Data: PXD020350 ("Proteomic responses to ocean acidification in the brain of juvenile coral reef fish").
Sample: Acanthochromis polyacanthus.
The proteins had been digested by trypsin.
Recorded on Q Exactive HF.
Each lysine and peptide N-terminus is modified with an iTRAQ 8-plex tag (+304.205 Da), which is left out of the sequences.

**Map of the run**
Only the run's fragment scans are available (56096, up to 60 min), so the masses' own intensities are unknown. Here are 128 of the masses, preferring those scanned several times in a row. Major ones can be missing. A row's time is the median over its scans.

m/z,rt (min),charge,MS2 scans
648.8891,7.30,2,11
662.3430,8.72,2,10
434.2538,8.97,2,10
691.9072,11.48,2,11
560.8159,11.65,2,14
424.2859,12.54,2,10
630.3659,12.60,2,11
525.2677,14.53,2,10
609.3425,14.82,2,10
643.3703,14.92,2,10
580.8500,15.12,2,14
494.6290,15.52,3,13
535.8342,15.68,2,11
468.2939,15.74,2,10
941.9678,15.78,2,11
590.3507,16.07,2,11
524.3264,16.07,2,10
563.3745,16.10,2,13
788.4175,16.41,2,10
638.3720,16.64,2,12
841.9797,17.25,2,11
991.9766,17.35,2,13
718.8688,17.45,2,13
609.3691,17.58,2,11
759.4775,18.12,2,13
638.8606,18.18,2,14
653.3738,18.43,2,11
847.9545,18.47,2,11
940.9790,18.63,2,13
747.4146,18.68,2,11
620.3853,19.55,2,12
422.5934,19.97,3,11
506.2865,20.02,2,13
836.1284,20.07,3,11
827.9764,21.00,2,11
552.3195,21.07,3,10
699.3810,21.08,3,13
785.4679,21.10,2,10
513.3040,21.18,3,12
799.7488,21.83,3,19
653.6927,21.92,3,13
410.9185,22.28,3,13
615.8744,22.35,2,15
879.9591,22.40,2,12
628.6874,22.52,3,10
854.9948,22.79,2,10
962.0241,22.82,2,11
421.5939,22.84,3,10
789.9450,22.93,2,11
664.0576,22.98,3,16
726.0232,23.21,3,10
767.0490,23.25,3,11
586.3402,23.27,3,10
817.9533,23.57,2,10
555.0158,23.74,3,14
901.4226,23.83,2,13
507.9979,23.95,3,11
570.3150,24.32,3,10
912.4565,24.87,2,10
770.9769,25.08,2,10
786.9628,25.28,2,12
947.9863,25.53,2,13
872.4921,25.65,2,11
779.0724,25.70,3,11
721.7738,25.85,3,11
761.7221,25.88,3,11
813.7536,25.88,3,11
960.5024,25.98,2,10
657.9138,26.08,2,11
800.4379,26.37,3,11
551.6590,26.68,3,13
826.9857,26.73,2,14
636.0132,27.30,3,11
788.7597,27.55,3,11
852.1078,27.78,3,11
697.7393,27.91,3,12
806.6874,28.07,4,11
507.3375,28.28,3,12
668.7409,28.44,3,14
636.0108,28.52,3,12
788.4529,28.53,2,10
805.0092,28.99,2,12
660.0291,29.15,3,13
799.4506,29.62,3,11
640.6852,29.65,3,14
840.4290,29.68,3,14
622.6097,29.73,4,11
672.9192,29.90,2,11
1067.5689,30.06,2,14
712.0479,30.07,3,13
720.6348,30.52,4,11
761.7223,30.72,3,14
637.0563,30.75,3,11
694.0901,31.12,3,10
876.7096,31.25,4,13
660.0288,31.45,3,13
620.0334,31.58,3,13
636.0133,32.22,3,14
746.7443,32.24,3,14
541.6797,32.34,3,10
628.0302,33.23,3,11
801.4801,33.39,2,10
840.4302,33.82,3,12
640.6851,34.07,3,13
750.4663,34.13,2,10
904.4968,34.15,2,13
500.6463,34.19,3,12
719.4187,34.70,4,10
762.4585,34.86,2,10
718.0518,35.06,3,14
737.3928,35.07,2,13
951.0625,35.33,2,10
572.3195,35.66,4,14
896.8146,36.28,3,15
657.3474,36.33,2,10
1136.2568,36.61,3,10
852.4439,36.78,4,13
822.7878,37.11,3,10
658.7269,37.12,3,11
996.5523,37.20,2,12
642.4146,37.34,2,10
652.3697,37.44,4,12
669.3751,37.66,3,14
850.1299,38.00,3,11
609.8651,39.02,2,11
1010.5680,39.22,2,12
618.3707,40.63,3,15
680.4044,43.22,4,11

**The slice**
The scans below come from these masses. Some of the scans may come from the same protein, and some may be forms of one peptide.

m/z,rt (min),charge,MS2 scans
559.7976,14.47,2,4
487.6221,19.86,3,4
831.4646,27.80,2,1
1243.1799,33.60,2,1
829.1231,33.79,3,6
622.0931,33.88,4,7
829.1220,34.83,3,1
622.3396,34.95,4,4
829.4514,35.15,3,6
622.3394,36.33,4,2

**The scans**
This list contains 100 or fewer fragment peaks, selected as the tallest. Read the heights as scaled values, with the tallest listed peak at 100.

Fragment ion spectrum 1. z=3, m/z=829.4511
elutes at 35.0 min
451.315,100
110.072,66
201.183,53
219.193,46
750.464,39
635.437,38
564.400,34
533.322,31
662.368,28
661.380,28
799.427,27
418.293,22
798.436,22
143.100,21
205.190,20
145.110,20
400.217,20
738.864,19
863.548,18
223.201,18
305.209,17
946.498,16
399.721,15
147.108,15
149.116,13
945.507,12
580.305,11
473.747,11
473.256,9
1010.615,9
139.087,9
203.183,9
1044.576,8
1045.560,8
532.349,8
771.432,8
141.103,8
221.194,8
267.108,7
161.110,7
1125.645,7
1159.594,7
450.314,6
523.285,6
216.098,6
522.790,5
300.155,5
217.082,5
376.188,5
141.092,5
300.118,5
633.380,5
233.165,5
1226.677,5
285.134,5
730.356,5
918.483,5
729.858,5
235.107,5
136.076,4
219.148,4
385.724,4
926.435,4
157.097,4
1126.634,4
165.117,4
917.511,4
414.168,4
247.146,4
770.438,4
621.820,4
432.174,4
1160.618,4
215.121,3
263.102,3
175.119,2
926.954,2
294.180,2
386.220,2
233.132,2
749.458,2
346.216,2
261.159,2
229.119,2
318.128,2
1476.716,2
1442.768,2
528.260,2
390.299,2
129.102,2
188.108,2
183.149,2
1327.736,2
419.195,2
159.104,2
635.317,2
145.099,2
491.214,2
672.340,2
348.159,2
Explained peaks: {"451.32": "y(1)", "564.40": "y(2)", "635.44": "y(3)", "750.46": "y(4)", "863.55": "y(5)", "1010.62": "y(6)", "1125.65": "y(7)", "1226.68": "y(8)", "1327.74": "y(9)", "418.29": "b(1)", "533.32": "b(2)", "662.37": "b(3)", "799.43": "b(4)", "400.22": "b(4)++", "946.50": "b(5)", "473.75": "b(5)++", "1045.56": "b(6)", "523.29": "b(6)++", "1159.59": "b(7)", "580.31": "b(7)++", "1476.72": "b(10)", "738.86": "b(10)++", "621.82": "b(8)-H2O++", "672.34": "b(9)-H2O++", "729.86": "b(10)-H2O++", "730.36": "b(10)-NH3++", "390.30": "a(1)", "771.43": "a(4)", "216.10": "int. NT", "217.08": "int. TD", "219.15": "int. FV-CO", "229.12": "int. LD", "233.17": "int. FL-CO", "235.11": "int. DF-CO", "247.15": "int. FV", "261.16": "int. FL", "263.10": "int. DF", "267.11": "int. EH", "285.13": "int. HF", "300.12": "int. TTD-H2O", "300.16": "int. LDA", "318.13": "int. TTD", "376.19": "int. DFL", "432.17": "int. NTTD", "491.21": "int. DFLD", "110.07": "immonium H", "305.21": "cleaved tag"}
Rank 1: LN[Deamidated]EHFVNTTDFLDAIK (confidence 70%) or LNEHFVN[Deamidated]TTDFLDAIK (confidence 30%)
Positional isomers that this scan does not fully resolve.

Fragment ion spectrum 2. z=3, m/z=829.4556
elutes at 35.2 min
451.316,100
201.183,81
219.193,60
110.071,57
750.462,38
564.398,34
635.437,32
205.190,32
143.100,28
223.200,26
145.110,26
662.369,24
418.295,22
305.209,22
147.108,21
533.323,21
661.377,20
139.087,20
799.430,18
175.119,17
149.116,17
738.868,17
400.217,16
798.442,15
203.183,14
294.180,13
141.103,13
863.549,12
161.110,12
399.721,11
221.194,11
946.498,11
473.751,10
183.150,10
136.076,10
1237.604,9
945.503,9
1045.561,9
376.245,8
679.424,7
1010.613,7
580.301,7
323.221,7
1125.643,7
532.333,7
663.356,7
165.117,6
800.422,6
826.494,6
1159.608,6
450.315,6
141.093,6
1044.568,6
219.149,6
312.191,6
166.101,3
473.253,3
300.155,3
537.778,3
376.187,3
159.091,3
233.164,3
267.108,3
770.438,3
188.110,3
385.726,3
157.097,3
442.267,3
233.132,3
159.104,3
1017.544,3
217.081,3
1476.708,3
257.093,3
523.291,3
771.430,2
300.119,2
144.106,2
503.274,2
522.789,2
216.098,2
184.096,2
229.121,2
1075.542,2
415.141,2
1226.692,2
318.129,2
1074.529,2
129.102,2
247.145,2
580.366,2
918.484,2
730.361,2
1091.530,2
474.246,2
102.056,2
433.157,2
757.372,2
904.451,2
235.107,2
Explained peaks: {"451.32": "y(1)", "564.40": "y(2)", "635.44": "y(3)", "750.46": "y(4)", "863.55": "y(5)", "1010.61": "y(6)", "1125.64": "y(7)", "1226.69": "y(8)", "771.43": "y(11)++", "418.30": "b(1)", "532.33": "b(2)", "661.38": "b(3)", "798.44": "b(4)", "399.72": "b(4)++", "945.50": "b(5)", "473.25": "b(5)++", "1044.57": "b(6)", "522.79": "b(6)++", "1159.61": "b(7)", "580.30": "b(7)++", "1476.71": "b(10)", "738.87": "b(10)++", "730.36": "b(10)-NH3++", "770.44": "a(4)", "300.12": "int. N[Deamidated]TT-H2O", "300.16": "int. LDA", "318.13": "int. N[Deamidated]TT", "376.19": "int. DFL", "433.16": "int. N[Deamidated]TTD", "102.06": "immonium E", "110.07": "immonium H", "305.21": "cleaved tag", "523.29": "b(6)++ isotope", "946.50": "b(5) isotope"}
Rank 1: LNEHFVN[Deamidated]TTDFLDAIK (confidence 95%)

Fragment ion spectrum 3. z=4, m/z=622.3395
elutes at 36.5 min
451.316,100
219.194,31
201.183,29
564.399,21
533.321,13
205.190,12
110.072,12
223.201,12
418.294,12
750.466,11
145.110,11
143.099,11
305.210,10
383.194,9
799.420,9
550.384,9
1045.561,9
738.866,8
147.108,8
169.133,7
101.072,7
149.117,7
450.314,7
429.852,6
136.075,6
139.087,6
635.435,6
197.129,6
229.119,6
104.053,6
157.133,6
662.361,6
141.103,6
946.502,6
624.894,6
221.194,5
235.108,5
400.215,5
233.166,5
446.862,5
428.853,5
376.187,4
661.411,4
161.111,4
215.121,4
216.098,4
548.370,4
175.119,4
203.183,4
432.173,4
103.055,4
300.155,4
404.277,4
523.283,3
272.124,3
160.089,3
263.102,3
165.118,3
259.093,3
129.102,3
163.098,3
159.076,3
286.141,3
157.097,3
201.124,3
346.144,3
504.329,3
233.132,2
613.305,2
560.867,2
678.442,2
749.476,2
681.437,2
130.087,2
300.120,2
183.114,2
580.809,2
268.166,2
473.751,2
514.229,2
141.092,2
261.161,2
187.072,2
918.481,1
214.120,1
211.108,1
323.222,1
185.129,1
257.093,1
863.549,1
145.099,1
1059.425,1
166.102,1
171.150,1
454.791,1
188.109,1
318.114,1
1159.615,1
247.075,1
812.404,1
The same neutral mass as scan 2, in a different charge state. A modification may sit on another residue here, which would move the fragments between the two sites. The peaks in common include scan 2's b(1), b(7), b(10)++, y(1), y(2), y(3), y(4) and y(5).
Explained peaks: {"451.32": "y(1)", "564.40": "y(2)", "635.44": "y(3)", "750.47": "y(4)", "863.55": "y(5)", "418.29": "b(1)", "533.32": "b(2)", "662.36": "b(3)", "799.42": "b(4)", "400.22": "b(4)++", "946.50": "b(5)", "473.75": "b(5)++", "1045.56": "b(6)", "523.28": "b(6)++", "1159.62": "b(7)", "738.87": "b(10)++", "812.40": "b(11)++", "300.16": "int. LDA", "376.19": "int. DFL", "432.17": "int. NTTD", "110.07": "immonium H", "305.21": "cleaved tag"}
Rank 1: LN[Deamidated]EHFVNTTDFLDAIK (confidence 99%)

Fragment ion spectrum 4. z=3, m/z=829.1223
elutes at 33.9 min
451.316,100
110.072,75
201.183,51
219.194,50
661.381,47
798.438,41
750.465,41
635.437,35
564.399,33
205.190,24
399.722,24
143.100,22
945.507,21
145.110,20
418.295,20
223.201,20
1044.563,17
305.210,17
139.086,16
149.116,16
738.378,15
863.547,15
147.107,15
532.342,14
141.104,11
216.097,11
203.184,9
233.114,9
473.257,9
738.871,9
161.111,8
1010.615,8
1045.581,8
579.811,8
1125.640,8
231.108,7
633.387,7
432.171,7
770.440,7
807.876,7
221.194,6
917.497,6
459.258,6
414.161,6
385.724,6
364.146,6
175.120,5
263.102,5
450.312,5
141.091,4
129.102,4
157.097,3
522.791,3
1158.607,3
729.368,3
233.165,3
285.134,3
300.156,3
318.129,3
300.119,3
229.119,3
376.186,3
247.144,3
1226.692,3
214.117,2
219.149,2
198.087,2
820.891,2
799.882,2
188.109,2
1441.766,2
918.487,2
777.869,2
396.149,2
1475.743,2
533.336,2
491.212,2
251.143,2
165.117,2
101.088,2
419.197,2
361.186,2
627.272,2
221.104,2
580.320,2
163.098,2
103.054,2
Against scan 3, this peptide measures about 0.98 Da lighter. Shared peaks include scan 3's b(1), y(1), y(2), y(3), y(4) and y(5). Moved by the same mass, divided by the ion's charge: that scan's b(2) to 532.34, b(3) to 661.38, b(4) to 798.44, b(4)++ to 399.72, b(5) to 945.51.
Explained peaks: {"451.32": "y(1)", "564.40": "y(2)", "635.44": "y(3)", "750.47": "y(4)", "863.55": "y(5)", "1010.62": "y(6)", "1125.64": "y(7)", "1226.69": "y(8)", "1441.77": "y(10)", "418.30": "b(1)", "532.34": "b(2)", "661.38": "b(3)", "798.44": "b(4)", "399.72": "b(4)++", "945.51": "b(5)", "473.26": "b(5)++", "522.79": "b(6)++", "1158.61": "b(7)", "579.81": "b(7)++", "1475.74": "b(10)", "738.38": "b(10)++", "729.37": "b(10)-H2O++", "633.39": "a(3)", "770.44": "a(4)", "198.09": "int. NT-H2O", "214.12": "int. VN", "216.10": "int. NT", "219.15": "int. FV-CO", "229.12": "int. LD", "247.14": "int. FV", "263.10": "int. DF", "285.13": "int. HF", "300.12": "int. TTD-H2O", "300.16": "int. LDA", "318.13": "int. TTD", "361.19": "int. FVN", "364.15": "int. TDF", "376.19": "int. DFL", "432.17": "int. NTTD", "491.21": "int. DFLD", "110.07": "immonium H", "305.21": "cleaved tag"}
Rank 1: LNEHFVNTTDFLDAIK (confidence 99%)

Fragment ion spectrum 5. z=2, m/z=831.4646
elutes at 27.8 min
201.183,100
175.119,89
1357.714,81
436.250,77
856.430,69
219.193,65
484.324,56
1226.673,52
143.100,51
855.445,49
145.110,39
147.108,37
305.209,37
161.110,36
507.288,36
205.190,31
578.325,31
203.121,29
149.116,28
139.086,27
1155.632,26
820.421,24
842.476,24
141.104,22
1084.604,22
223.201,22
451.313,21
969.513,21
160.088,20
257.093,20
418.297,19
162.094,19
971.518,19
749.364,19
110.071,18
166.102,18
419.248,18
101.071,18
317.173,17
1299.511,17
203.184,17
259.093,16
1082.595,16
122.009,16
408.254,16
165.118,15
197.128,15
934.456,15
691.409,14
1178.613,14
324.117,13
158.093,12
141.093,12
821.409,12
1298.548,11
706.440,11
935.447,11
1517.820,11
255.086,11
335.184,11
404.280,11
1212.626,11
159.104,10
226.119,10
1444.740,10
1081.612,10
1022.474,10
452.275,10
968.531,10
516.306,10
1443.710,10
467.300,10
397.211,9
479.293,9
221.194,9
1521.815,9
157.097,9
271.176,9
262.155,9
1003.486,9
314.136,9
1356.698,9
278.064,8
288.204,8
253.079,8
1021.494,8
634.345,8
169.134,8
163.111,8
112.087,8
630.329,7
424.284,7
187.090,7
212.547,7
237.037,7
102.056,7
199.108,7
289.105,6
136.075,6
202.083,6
Explained peaks: no ion series assigned
Rank 1: not identified

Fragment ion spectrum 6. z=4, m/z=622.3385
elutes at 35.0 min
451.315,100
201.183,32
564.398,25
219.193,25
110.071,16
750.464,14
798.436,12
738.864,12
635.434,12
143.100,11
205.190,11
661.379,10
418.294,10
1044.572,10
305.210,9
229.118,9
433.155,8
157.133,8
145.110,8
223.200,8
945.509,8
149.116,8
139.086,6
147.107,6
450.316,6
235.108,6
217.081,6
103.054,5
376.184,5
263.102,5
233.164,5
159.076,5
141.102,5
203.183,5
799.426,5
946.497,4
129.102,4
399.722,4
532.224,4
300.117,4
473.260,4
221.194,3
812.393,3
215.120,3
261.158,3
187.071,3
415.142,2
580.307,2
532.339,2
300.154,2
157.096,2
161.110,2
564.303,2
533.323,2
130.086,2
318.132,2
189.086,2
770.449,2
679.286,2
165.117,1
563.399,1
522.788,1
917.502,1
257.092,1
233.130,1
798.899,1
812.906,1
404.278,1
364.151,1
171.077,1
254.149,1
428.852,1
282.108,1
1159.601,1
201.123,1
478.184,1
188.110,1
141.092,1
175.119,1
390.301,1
Same precursor as scan 3. A modification may sit on another residue here, which would move the fragments between the two sites. Recurring here: scan 3's b(1), b(7), b(10)++, b(11)++, y(1), y(2), y(3) and y(4).
Explained peaks: {"451.32": "y(1)", "564.40": "y(2)", "635.43": "y(3)", "750.46": "y(4)", "418.29": "b(1)", "532.34": "b(2)", "661.38": "b(3)", "798.44": "b(4)", "399.72": "b(4)++", "945.51": "b(5)", "473.26": "b(5)++", "1044.57": "b(6)", "522.79": "b(6)++", "1159.60": "b(7)", "580.31": "b(7)++", "738.86": "b(10)++", "812.39": "b(11)++", "390.30": "a(1)", "159.08": "int. DA-CO", "187.07": "int. DA", "189.09": "int. N[Deamidated]T-CO", "201.12": "int. LD-CO", "217.08": "int. N[Deamidated]T", "229.12": "int. LD", "233.16": "int. FL-CO", "235.11": "int. DF-CO", "261.16": "int. FL", "263.10": "int. DF", "300.15": "int. LDA", "364.15": "int. TDF", "376.18": "int. DFL", "433.16": "int. N[Deamidated]TTD", "110.07": "immonium H", "305.21": "cleaved tag"}
Rank 1: LNEHFVN[Deamidated]TTDFLDAIK (confidence 98%)

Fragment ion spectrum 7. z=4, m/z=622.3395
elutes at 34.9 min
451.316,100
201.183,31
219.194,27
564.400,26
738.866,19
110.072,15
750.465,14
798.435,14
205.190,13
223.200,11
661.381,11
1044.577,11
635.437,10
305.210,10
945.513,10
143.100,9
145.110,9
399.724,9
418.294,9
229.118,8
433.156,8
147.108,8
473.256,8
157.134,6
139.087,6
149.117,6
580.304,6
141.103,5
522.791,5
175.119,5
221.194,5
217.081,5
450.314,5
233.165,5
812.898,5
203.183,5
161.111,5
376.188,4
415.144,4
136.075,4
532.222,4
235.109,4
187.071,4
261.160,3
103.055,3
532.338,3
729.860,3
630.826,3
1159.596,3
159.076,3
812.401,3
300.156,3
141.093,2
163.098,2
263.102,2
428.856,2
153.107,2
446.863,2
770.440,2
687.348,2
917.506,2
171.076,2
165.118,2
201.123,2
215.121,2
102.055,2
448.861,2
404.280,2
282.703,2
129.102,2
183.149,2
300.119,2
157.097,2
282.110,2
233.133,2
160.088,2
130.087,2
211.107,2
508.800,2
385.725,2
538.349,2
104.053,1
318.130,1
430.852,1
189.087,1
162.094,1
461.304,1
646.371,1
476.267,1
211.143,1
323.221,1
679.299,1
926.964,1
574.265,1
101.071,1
The same precursor as scan 3, but 2 min earlier. A modification may sit on another residue here, which would move the fragments between the two sites. The peaks in common include that scan's b(1), b(7), b(10)++, b(11)++, y(1), y(2), y(3) and y(4).
Explained peaks: {"451.32": "y(1)", "564.40": "y(2)", "282.70": "y(2)++", "635.44": "y(3)", "750.47": "y(4)", "418.29": "b(1)", "532.34": "b(2)", "661.38": "b(3)", "798.44": "b(4)", "399.72": "b(4)++", "945.51": "b(5)", "473.26": "b(5)++", "1044.58": "b(6)", "522.79": "b(6)++", "1159.60": "b(7)", "580.30": "b(7)++", "630.83": "b(8)++", "738.87": "b(10)++", "812.40": "b(11)++", "729.86": "b(10)-H2O++", "770.44": "a(4)", "917.51": "a(5)", "159.08": "int. DA-CO", "187.07": "int. DA", "189.09": "int. N[Deamidated]T-CO", "201.12": "int. LD-CO", "217.08": "int. N[Deamidated]T", "229.12": "int. LD", "233.17": "int. FL-CO", "235.11": "int. DF-CO", "261.16": "int. FL", "263.10": "int. DF", "300.12": "int. N[Deamidated]TT-H2O", "300.16": "int. LDA", "318.13": "int. N[Deamidated]TT", "376.19": "int. DFL", "433.16": "int. N[Deamidated]TTD", "102.06": "immonium E", "110.07": "immonium H", "305.21": "cleaved tag", "812.90": "b(11)++ isotope"}
Rank 1: LNEHFVN[Deamidated]TTDFLDAIK (confidence 99%)

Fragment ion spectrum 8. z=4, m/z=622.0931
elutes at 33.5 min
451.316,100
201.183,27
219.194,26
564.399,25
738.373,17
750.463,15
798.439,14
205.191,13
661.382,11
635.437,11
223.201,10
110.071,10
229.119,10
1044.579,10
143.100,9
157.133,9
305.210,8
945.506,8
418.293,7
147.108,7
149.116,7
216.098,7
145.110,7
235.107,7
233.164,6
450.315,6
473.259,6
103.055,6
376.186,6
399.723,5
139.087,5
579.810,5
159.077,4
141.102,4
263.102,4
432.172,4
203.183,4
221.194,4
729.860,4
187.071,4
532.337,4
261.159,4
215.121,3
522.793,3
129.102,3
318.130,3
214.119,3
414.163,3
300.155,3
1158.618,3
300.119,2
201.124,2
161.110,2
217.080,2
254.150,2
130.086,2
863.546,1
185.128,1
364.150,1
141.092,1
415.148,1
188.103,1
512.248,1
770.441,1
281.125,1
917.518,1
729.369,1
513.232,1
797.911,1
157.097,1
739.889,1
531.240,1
The same neutral mass as scan 4, at another charge and at about the same time. The peaks in common include that scan's b(7), b(7)++, b(10)++, y(1), y(2), y(3), y(4) and y(5).
Explained peaks: {"451.32": "y(1)", "564.40": "y(2)", "635.44": "y(3)", "750.46": "y(4)", "863.55": "y(5)", "418.29": "b(1)", "532.34": "b(2)", "661.38": "b(3)", "798.44": "b(4)", "399.72": "b(4)++", "945.51": "b(5)", "473.26": "b(5)++", "1044.58": "b(6)", "522.79": "b(6)++", "1158.62": "b(7)", "579.81": "b(7)++", "738.37": "b(10)++", "729.37": "b(10)-H2O++", "729.86": "b(10)-NH3++", "770.44": "a(4)", "917.52": "a(5)", "157.13": "int. AI-CO", "159.08": "int. DA-CO", "185.13": "int. AI", "187.07": "int. DA", "188.10": "int. NT-CO", "201.12": "int. LD-CO", "214.12": "int. VN", "216.10": "int. NT", "217.08": "int. TD", "229.12": "int. LD", "233.16": "int. FL-CO", "235.11": "int. DF-CO", "261.16": "int. FL", "263.10": "int. DF", "300.12": "int. TTD-H2O", "300.16": "int. LDA", "318.13": "int. TTD", "364.15": "int. TDF", "376.19": "int. DFL", "432.17": "int. NTTD", "110.07": "immonium H", "305.21": "cleaved tag"}
Rank 1: LNEHFVNTTDFLDAIK (confidence 99%)

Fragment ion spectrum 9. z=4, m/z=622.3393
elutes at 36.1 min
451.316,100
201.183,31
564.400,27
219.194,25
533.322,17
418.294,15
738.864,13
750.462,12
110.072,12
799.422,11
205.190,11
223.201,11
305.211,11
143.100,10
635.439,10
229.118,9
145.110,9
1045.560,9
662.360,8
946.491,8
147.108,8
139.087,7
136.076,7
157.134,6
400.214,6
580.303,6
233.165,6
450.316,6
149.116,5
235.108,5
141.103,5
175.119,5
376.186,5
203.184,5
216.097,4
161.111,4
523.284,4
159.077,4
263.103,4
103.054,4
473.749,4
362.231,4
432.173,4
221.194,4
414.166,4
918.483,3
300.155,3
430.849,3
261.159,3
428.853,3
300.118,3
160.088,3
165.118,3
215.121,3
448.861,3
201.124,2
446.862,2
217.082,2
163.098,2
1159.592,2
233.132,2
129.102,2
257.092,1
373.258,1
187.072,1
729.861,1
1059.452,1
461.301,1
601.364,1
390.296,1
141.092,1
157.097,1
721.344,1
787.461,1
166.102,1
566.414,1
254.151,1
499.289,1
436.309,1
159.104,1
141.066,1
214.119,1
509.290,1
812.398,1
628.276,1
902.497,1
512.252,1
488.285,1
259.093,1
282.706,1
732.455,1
Same precursor as scan 3 and at about the same time. Shared peaks include scan 3's b(6)++, b(7), b(10)++, b(11)++, y(1), y(2), y(3) and y(4).
Explained peaks: {"451.32": "y(1)", "564.40": "y(2)", "282.71": "y(2)++", "635.44": "y(3)", "750.46": "y(4)", "418.29": "b(1)", "533.32": "b(2)", "662.36": "b(3)", "799.42": "b(4)", "400.21": "b(4)++", "946.49": "b(5)", "473.75": "b(5)++", "1045.56": "b(6)", "523.28": "b(6)++", "1159.59": "b(7)", "580.30": "b(7)++", "738.86": "b(10)++", "812.40": "b(11)++", "732.46": "y(4)-H2O", "729.86": "b(10)-H2O++", "390.30": "a(1)", "159.08": "int. DA-CO", "187.07": "int. DA", "201.12": "int. LD-CO", "214.12": "int. VN", "216.10": "int. NT", "217.08": "int. TD", "229.12": "int. LD", "233.17": "int. FL-CO", "235.11": "int. DF-CO", "261.16": "int. FL", "263.10": "int. DF", "300.16": "int. LDA", "376.19": "int. DFL", "432.17": "int. NTTD", "110.07": "immonium H", "305.21": "cleaved tag"}
Rank 1: LN[Deamidated]EHFVNTTDFLDAIK (confidence 99%)

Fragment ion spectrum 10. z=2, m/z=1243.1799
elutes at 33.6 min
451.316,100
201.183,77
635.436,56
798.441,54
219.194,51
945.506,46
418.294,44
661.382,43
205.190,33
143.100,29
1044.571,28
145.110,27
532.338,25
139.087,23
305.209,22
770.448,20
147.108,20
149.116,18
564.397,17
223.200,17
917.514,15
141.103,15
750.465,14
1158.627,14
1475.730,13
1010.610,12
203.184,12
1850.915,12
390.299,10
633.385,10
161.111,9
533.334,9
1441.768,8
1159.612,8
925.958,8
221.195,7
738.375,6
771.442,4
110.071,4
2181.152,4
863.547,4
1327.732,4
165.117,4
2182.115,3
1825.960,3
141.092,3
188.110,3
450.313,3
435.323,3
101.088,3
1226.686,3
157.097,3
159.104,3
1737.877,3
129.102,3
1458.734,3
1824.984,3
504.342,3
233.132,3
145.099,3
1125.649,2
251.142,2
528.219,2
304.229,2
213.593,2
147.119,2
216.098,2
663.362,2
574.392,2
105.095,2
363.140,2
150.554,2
Same neutral mass as scan 4, at another charge and at about the same time. Recurring here: that scan's y(2), y(3), y(4), y(5), y(6), y(7), y(8) and y(10).
Explained peaks: {"451.32": "y(1)", "564.40": "y(2)", "635.44": "y(3)", "750.47": "y(4)", "863.55": "y(5)", "1010.61": "y(6)", "1125.65": "y(7)", "1226.69": "y(8)", "1327.73": "y(9)", "1441.77": "y(10)", "1824.98": "y(13)", "418.29": "b(1)", "532.34": "b(2)", "661.38": "b(3)", "798.44": "b(4)", "945.51": "b(5)", "1044.57": "b(6)", "1158.63": "b(7)", "1475.73": "b(10)", "738.38": "b(10)++", "1850.92": "b(13)", "925.96": "b(13)++", "1458.73": "b(10)-NH3", "390.30": "a(1)", "504.34": "a(2)", "633.39": "a(3)", "770.45": "a(4)", "917.51": "a(5)", "216.10": "int. NT", "528.22": "int. NEHF", "110.07": "immonium H", "305.21": "cleaved tag"}
Rank 1: LNEHFVNTTDFLDAIK (confidence 99%)

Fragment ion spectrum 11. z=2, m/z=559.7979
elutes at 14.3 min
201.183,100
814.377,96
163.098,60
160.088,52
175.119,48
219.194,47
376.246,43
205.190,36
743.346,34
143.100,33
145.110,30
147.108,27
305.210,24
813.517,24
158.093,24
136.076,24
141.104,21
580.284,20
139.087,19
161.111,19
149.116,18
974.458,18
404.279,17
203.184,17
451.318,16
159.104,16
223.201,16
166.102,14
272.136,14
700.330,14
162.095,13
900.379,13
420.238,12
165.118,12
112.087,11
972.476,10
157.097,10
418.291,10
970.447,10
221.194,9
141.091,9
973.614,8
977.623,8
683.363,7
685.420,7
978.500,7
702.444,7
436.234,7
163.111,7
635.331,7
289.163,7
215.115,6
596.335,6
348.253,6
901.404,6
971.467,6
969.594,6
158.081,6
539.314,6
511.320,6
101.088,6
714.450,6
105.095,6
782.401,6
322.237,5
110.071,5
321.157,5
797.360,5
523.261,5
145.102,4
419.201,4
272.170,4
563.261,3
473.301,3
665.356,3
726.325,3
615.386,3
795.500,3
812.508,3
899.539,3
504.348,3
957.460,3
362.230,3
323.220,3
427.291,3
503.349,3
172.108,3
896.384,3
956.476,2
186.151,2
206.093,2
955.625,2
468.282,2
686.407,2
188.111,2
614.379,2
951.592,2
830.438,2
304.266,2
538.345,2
Explained peaks: {"175.12": "y(1)", "289.16": "y(3)", "436.23": "y(4)", "523.26": "y(5)", "580.28": "y(6)", "743.35": "y(7)", "376.25": "b(1)", "539.31": "b(2)", "596.34": "b(3)", "683.36": "b(4)", "830.44": "b(5)", "158.09": "y(1)-NH3", "215.12": "y(2)-NH3", "272.14": "y(3)-NH3", "419.20": "y(4)-NH3", "563.26": "y(6)-NH3", "726.33": "y(7)-NH3", "665.36": "b(4)-H2O", "348.25": "a(1)", "511.32": "a(2)", "112.09": "immonium R-NH3", "136.08": "immonium Y"}
Rank 1: AYGSFGGR (confidence 99%)

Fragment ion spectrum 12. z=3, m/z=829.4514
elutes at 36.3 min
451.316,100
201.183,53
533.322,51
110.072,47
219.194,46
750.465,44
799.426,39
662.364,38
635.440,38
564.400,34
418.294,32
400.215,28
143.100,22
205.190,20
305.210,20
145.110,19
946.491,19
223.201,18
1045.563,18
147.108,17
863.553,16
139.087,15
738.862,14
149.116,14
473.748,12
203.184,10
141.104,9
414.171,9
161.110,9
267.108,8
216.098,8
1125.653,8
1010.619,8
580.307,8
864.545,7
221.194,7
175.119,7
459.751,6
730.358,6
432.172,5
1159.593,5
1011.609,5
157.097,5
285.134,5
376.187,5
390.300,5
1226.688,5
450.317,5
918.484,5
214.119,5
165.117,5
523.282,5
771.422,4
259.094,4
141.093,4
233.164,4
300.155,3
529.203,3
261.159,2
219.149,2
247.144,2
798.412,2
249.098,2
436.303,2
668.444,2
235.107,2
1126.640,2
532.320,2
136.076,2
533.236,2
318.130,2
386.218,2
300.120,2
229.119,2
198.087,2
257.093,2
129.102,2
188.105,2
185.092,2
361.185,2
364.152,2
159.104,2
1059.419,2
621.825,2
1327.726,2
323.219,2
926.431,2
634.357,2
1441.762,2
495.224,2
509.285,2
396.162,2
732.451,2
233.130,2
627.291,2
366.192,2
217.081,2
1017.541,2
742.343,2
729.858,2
The same neutral mass as scan 3, at another charge and at about the same time. Recurring here: scan 3's b(6)++, b(7), b(10)++, y(1), y(2), y(3), y(4) and y(5).
Explained peaks: {"451.32": "y(1)", "564.40": "y(2)", "635.44": "y(3)", "750.47": "y(4)", "863.55": "y(5)", "1010.62": "y(6)", "1125.65": "y(7)", "1226.69": "y(8)", "1327.73": "y(9)", "1441.76": "y(10)", "418.29": "b(1)", "533.32": "b(2)", "662.36": "b(3)", "799.43": "b(4)", "400.22": "b(4)++", "946.49": "b(5)", "473.75": "b(5)++", "1045.56": "b(6)", "523.28": "b(6)++", "1159.59": "b(7)", "580.31": "b(7)++", "738.86": "b(10)++", "732.45": "y(4)-H2O", "621.83": "b(8)-H2O++", "729.86": "b(10)-H2O++", "730.36": "b(10)-NH3++", "390.30": "a(1)", "198.09": "int. NT-H2O", "214.12": "int. VN", "216.10": "int. NT", "217.08": "int. TD", "219.15": "int. FV-CO", "229.12": "int. LD", "233.16": "int. FL-CO", "247.14": "int. FV", "249.10": "int. EH-H2O", "261.16": "int. FL", "267.11": "int. EH", "285.13": "int. HF", "300.12": "int. TTD-H2O", "300.16": "int. LDA", "318.13": "int. TTD", "361.19": "int. FVN", "364.15": "int. TDF", "376.19": "int. DFL", "432.17": "int. NTTD", "529.20": "int. N[Deamidated]EHF", "110.07": "immonium H", "305.21": "cleaved tag"}
Rank 1: LN[Deamidated]EHFVNTTDFLDAIK (confidence 99%)

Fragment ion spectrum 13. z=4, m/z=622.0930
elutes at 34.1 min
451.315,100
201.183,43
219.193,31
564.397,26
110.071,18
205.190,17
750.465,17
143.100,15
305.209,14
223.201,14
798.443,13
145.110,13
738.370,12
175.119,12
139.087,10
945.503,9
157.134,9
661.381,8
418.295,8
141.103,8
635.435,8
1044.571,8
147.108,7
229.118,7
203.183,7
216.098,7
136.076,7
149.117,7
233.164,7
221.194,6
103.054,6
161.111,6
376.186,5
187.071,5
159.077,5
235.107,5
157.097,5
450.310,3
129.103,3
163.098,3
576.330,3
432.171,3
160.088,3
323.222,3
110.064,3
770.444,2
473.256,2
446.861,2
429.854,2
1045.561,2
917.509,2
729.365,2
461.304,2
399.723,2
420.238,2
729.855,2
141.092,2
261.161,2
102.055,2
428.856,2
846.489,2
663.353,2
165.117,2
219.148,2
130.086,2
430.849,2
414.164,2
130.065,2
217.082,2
The same precursor as scan 8. The peaks in common include scan 8's b(5), b(5)++, b(6), b(10)++, y(1), y(2), y(3) and y(4).
Explained peaks: {"451.32": "y(1)", "564.40": "y(2)", "635.44": "y(3)", "750.47": "y(4)", "418.30": "b(1)", "661.38": "b(3)", "798.44": "b(4)", "399.72": "b(4)++", "945.50": "b(5)", "473.26": "b(5)++", "1044.57": "b(6)", "738.37": "b(10)++", "729.37": "b(10)-H2O++", "729.86": "b(10)-NH3++", "770.44": "a(4)", "917.51": "a(5)", "159.08": "int. DA-CO", "187.07": "int. DA", "216.10": "int. NT", "217.08": "int. TD", "229.12": "int. LD", "376.19": "int. DFL", "432.17": "int. NTTD", "102.06": "immonium E", "110.07": "immonium H", "305.21": "cleaved tag"}
Rank 1: LNEHFVNTTDFLDAIK (confidence 99%)

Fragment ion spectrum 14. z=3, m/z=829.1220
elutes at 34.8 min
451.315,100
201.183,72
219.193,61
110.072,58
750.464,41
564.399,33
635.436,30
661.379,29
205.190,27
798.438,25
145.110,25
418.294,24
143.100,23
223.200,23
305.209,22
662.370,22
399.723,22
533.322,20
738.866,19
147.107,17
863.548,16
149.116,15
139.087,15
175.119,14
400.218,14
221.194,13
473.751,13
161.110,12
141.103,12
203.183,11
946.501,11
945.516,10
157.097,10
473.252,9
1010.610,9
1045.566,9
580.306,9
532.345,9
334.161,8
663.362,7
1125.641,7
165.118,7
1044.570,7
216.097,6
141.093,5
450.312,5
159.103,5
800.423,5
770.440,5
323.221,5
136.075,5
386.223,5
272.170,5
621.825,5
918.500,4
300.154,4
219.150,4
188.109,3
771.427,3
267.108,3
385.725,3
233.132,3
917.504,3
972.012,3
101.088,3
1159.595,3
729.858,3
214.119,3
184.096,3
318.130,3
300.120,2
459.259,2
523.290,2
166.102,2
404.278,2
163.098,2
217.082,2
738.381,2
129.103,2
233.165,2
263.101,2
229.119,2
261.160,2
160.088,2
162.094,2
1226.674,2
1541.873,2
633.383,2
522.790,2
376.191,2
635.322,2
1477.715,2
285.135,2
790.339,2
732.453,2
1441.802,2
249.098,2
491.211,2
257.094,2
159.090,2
Same neutral mass as scan 8, in a different charge state. Shared peaks include that scan's b(6), b(6)++, b(10)++, y(1), y(2), y(3), y(4) and y(5).
Explained peaks: {"451.32": "y(1)", "564.40": "y(2)", "635.44": "y(3)", "750.46": "y(4)", "863.55": "y(5)", "1010.61": "y(6)", "1125.64": "y(7)", "1226.67": "y(8)", "418.29": "b(1)", "661.38": "b(3)", "798.44": "b(4)", "399.72": "b(4)++", "945.52": "b(5)", "473.25": "b(5)++", "1044.57": "b(6)", "522.79": "b(6)++", "738.38": "b(10)++", "732.45": "y(4)-H2O", "621.83": "b(8)-NH3++", "729.86": "b(10)-NH3++", "633.38": "a(3)", "770.44": "a(4)", "214.12": "int. VN", "216.10": "int. NT", "217.08": "int. TD", "229.12": "int. LD", "233.17": "int. FL-CO", "249.10": "int. EH-H2O", "261.16": "int. FL", "263.10": "int. DF", "267.11": "int. EH", "285.14": "int. HF", "300.12": "int. TTD-H2O", "300.15": "int. LDA", "318.13": "int. TTD", "491.21": "int. DFLD", "110.07": "immonium H", "305.21": "cleaved tag", "523.29": "b(6)++ isotope", "1045.57": "b(6) isotope"}
Rank 1: LNEHFVNTTDFLDAIK (confidence 99%)

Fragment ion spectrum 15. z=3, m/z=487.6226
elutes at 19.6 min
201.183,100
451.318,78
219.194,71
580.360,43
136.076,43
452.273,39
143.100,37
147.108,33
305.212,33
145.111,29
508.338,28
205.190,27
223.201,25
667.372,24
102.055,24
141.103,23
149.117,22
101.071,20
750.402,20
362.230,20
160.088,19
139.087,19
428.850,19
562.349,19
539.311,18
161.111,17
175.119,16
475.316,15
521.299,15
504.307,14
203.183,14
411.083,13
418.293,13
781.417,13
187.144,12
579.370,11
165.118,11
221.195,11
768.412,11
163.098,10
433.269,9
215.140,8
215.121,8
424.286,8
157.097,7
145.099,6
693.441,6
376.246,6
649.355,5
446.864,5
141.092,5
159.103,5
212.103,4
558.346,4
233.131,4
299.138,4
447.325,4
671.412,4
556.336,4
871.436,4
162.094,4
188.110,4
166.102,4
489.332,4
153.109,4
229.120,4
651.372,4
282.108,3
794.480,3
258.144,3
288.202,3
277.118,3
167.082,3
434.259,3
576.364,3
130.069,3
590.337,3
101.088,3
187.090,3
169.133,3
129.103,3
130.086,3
Explained peaks: {"451.32": "y(1)", "580.36": "y(2)", "693.44": "y(3)", "794.48": "y(4)", "452.27": "b(1)", "539.31": "b(2)", "667.37": "b(3)", "768.41": "b(4)", "562.35": "y(2)-H2O", "521.30": "b(2)-H2O", "649.36": "b(3)-H2O", "750.40": "b(4)-H2O", "424.29": "a(1)", "101.07": "immonium Q", "102.06": "immonium E", "305.21": "cleaved tag"}
Rank 1: FSQTLEK (confidence 99%)

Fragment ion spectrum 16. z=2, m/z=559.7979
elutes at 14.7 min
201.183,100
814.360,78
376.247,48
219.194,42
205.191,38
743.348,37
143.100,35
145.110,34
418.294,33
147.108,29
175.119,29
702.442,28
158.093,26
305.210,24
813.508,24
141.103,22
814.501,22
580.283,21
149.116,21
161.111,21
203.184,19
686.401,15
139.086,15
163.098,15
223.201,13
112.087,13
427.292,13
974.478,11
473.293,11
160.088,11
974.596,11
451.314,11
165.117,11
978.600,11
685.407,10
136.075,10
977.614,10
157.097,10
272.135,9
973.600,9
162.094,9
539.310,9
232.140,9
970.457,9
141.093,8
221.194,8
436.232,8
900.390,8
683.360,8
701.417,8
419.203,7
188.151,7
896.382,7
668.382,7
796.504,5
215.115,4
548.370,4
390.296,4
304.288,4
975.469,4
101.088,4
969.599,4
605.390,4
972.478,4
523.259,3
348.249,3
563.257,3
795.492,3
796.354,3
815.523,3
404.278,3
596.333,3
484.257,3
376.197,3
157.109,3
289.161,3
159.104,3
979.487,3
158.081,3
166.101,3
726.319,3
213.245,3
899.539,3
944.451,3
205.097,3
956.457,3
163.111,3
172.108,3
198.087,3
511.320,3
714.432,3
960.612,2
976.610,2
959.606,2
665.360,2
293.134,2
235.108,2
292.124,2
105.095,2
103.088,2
Same precursor as scan 11 and at about the same time. The peaks in common include that scan's b(3), b(4), y(1), y(3), y(4), y(5), y(6) and y(7).
Explained peaks: {"175.12": "y(1)", "232.14": "y(2)", "289.16": "y(3)", "436.23": "y(4)", "523.26": "y(5)", "580.28": "y(6)", "743.35": "y(7)", "376.25": "b(1)", "539.31": "b(2)", "596.33": "b(3)", "683.36": "b(4)", "157.11": "y(1)-H2O", "158.09": "y(1)-NH3", "215.12": "y(2)-NH3", "272.14": "y(3)-NH3", "419.20": "y(4)-NH3", "563.26": "y(6)-NH3", "726.32": "y(7)-NH3", "665.36": "b(4)-H2O", "348.25": "a(1)", "511.32": "a(2)", "112.09": "immonium R-NH3", "136.08": "immonium Y", "305.21": "cleaved tag"}
Rank 1: AYGSFGGR (confidence 99%)

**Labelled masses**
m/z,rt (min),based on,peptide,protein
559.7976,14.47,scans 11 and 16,AYGSFGGR,Eukaryotic translation initiation factor 4H (A0A3Q1GAK5)
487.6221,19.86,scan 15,FSQTLEK,Isocitrate dehydrogenase [NADP] (A0A3Q1G8R7)
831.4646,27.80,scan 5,not assigned,-
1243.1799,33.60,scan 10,LNEHFVNTTDFLDAIK,Isocitrate dehydrogenase [NADP] (A0A3Q1G8R7)
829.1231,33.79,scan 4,LNEHFVNTTDFLDAIK,Isocitrate dehydrogenase [NADP] (A0A3Q1G8R7)
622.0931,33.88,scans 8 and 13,LNEHFVNTTDFLDAIK,Isocitrate dehydrogenase [NADP] (A0A3Q1G8R7)
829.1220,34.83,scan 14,LNEHFVNTTDFLDAIK,Isocitrate dehydrogenase [NADP] (A0A3Q1G8R7)
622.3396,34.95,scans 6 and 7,LNEHFVN[Deamidated]TTDFLDAIK,Isocitrate dehydrogenase [NADP] (A0A3Q1G8R7)
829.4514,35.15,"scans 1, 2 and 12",LN[Deamidated]EHFVNTTDFLDAIK,Isocitrate dehydrogenase [NADP] (A0A3Q1G8R7)
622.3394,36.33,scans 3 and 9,LN[Deamidated]EHFVNTTDFLDAIK,Isocitrate dehydrogenase [NADP] (A0A3Q1G8R7)

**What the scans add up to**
- Scans 1, 2, 3, 4, 6, 7, 8, 9, 10, 12, 13, 14 and 15: 2 peptides of Isocitrate dehydrogenase [NADP] (A0A3Q1G8R7). These scans cover residues 395-401 and 428-443 of its 452 residues.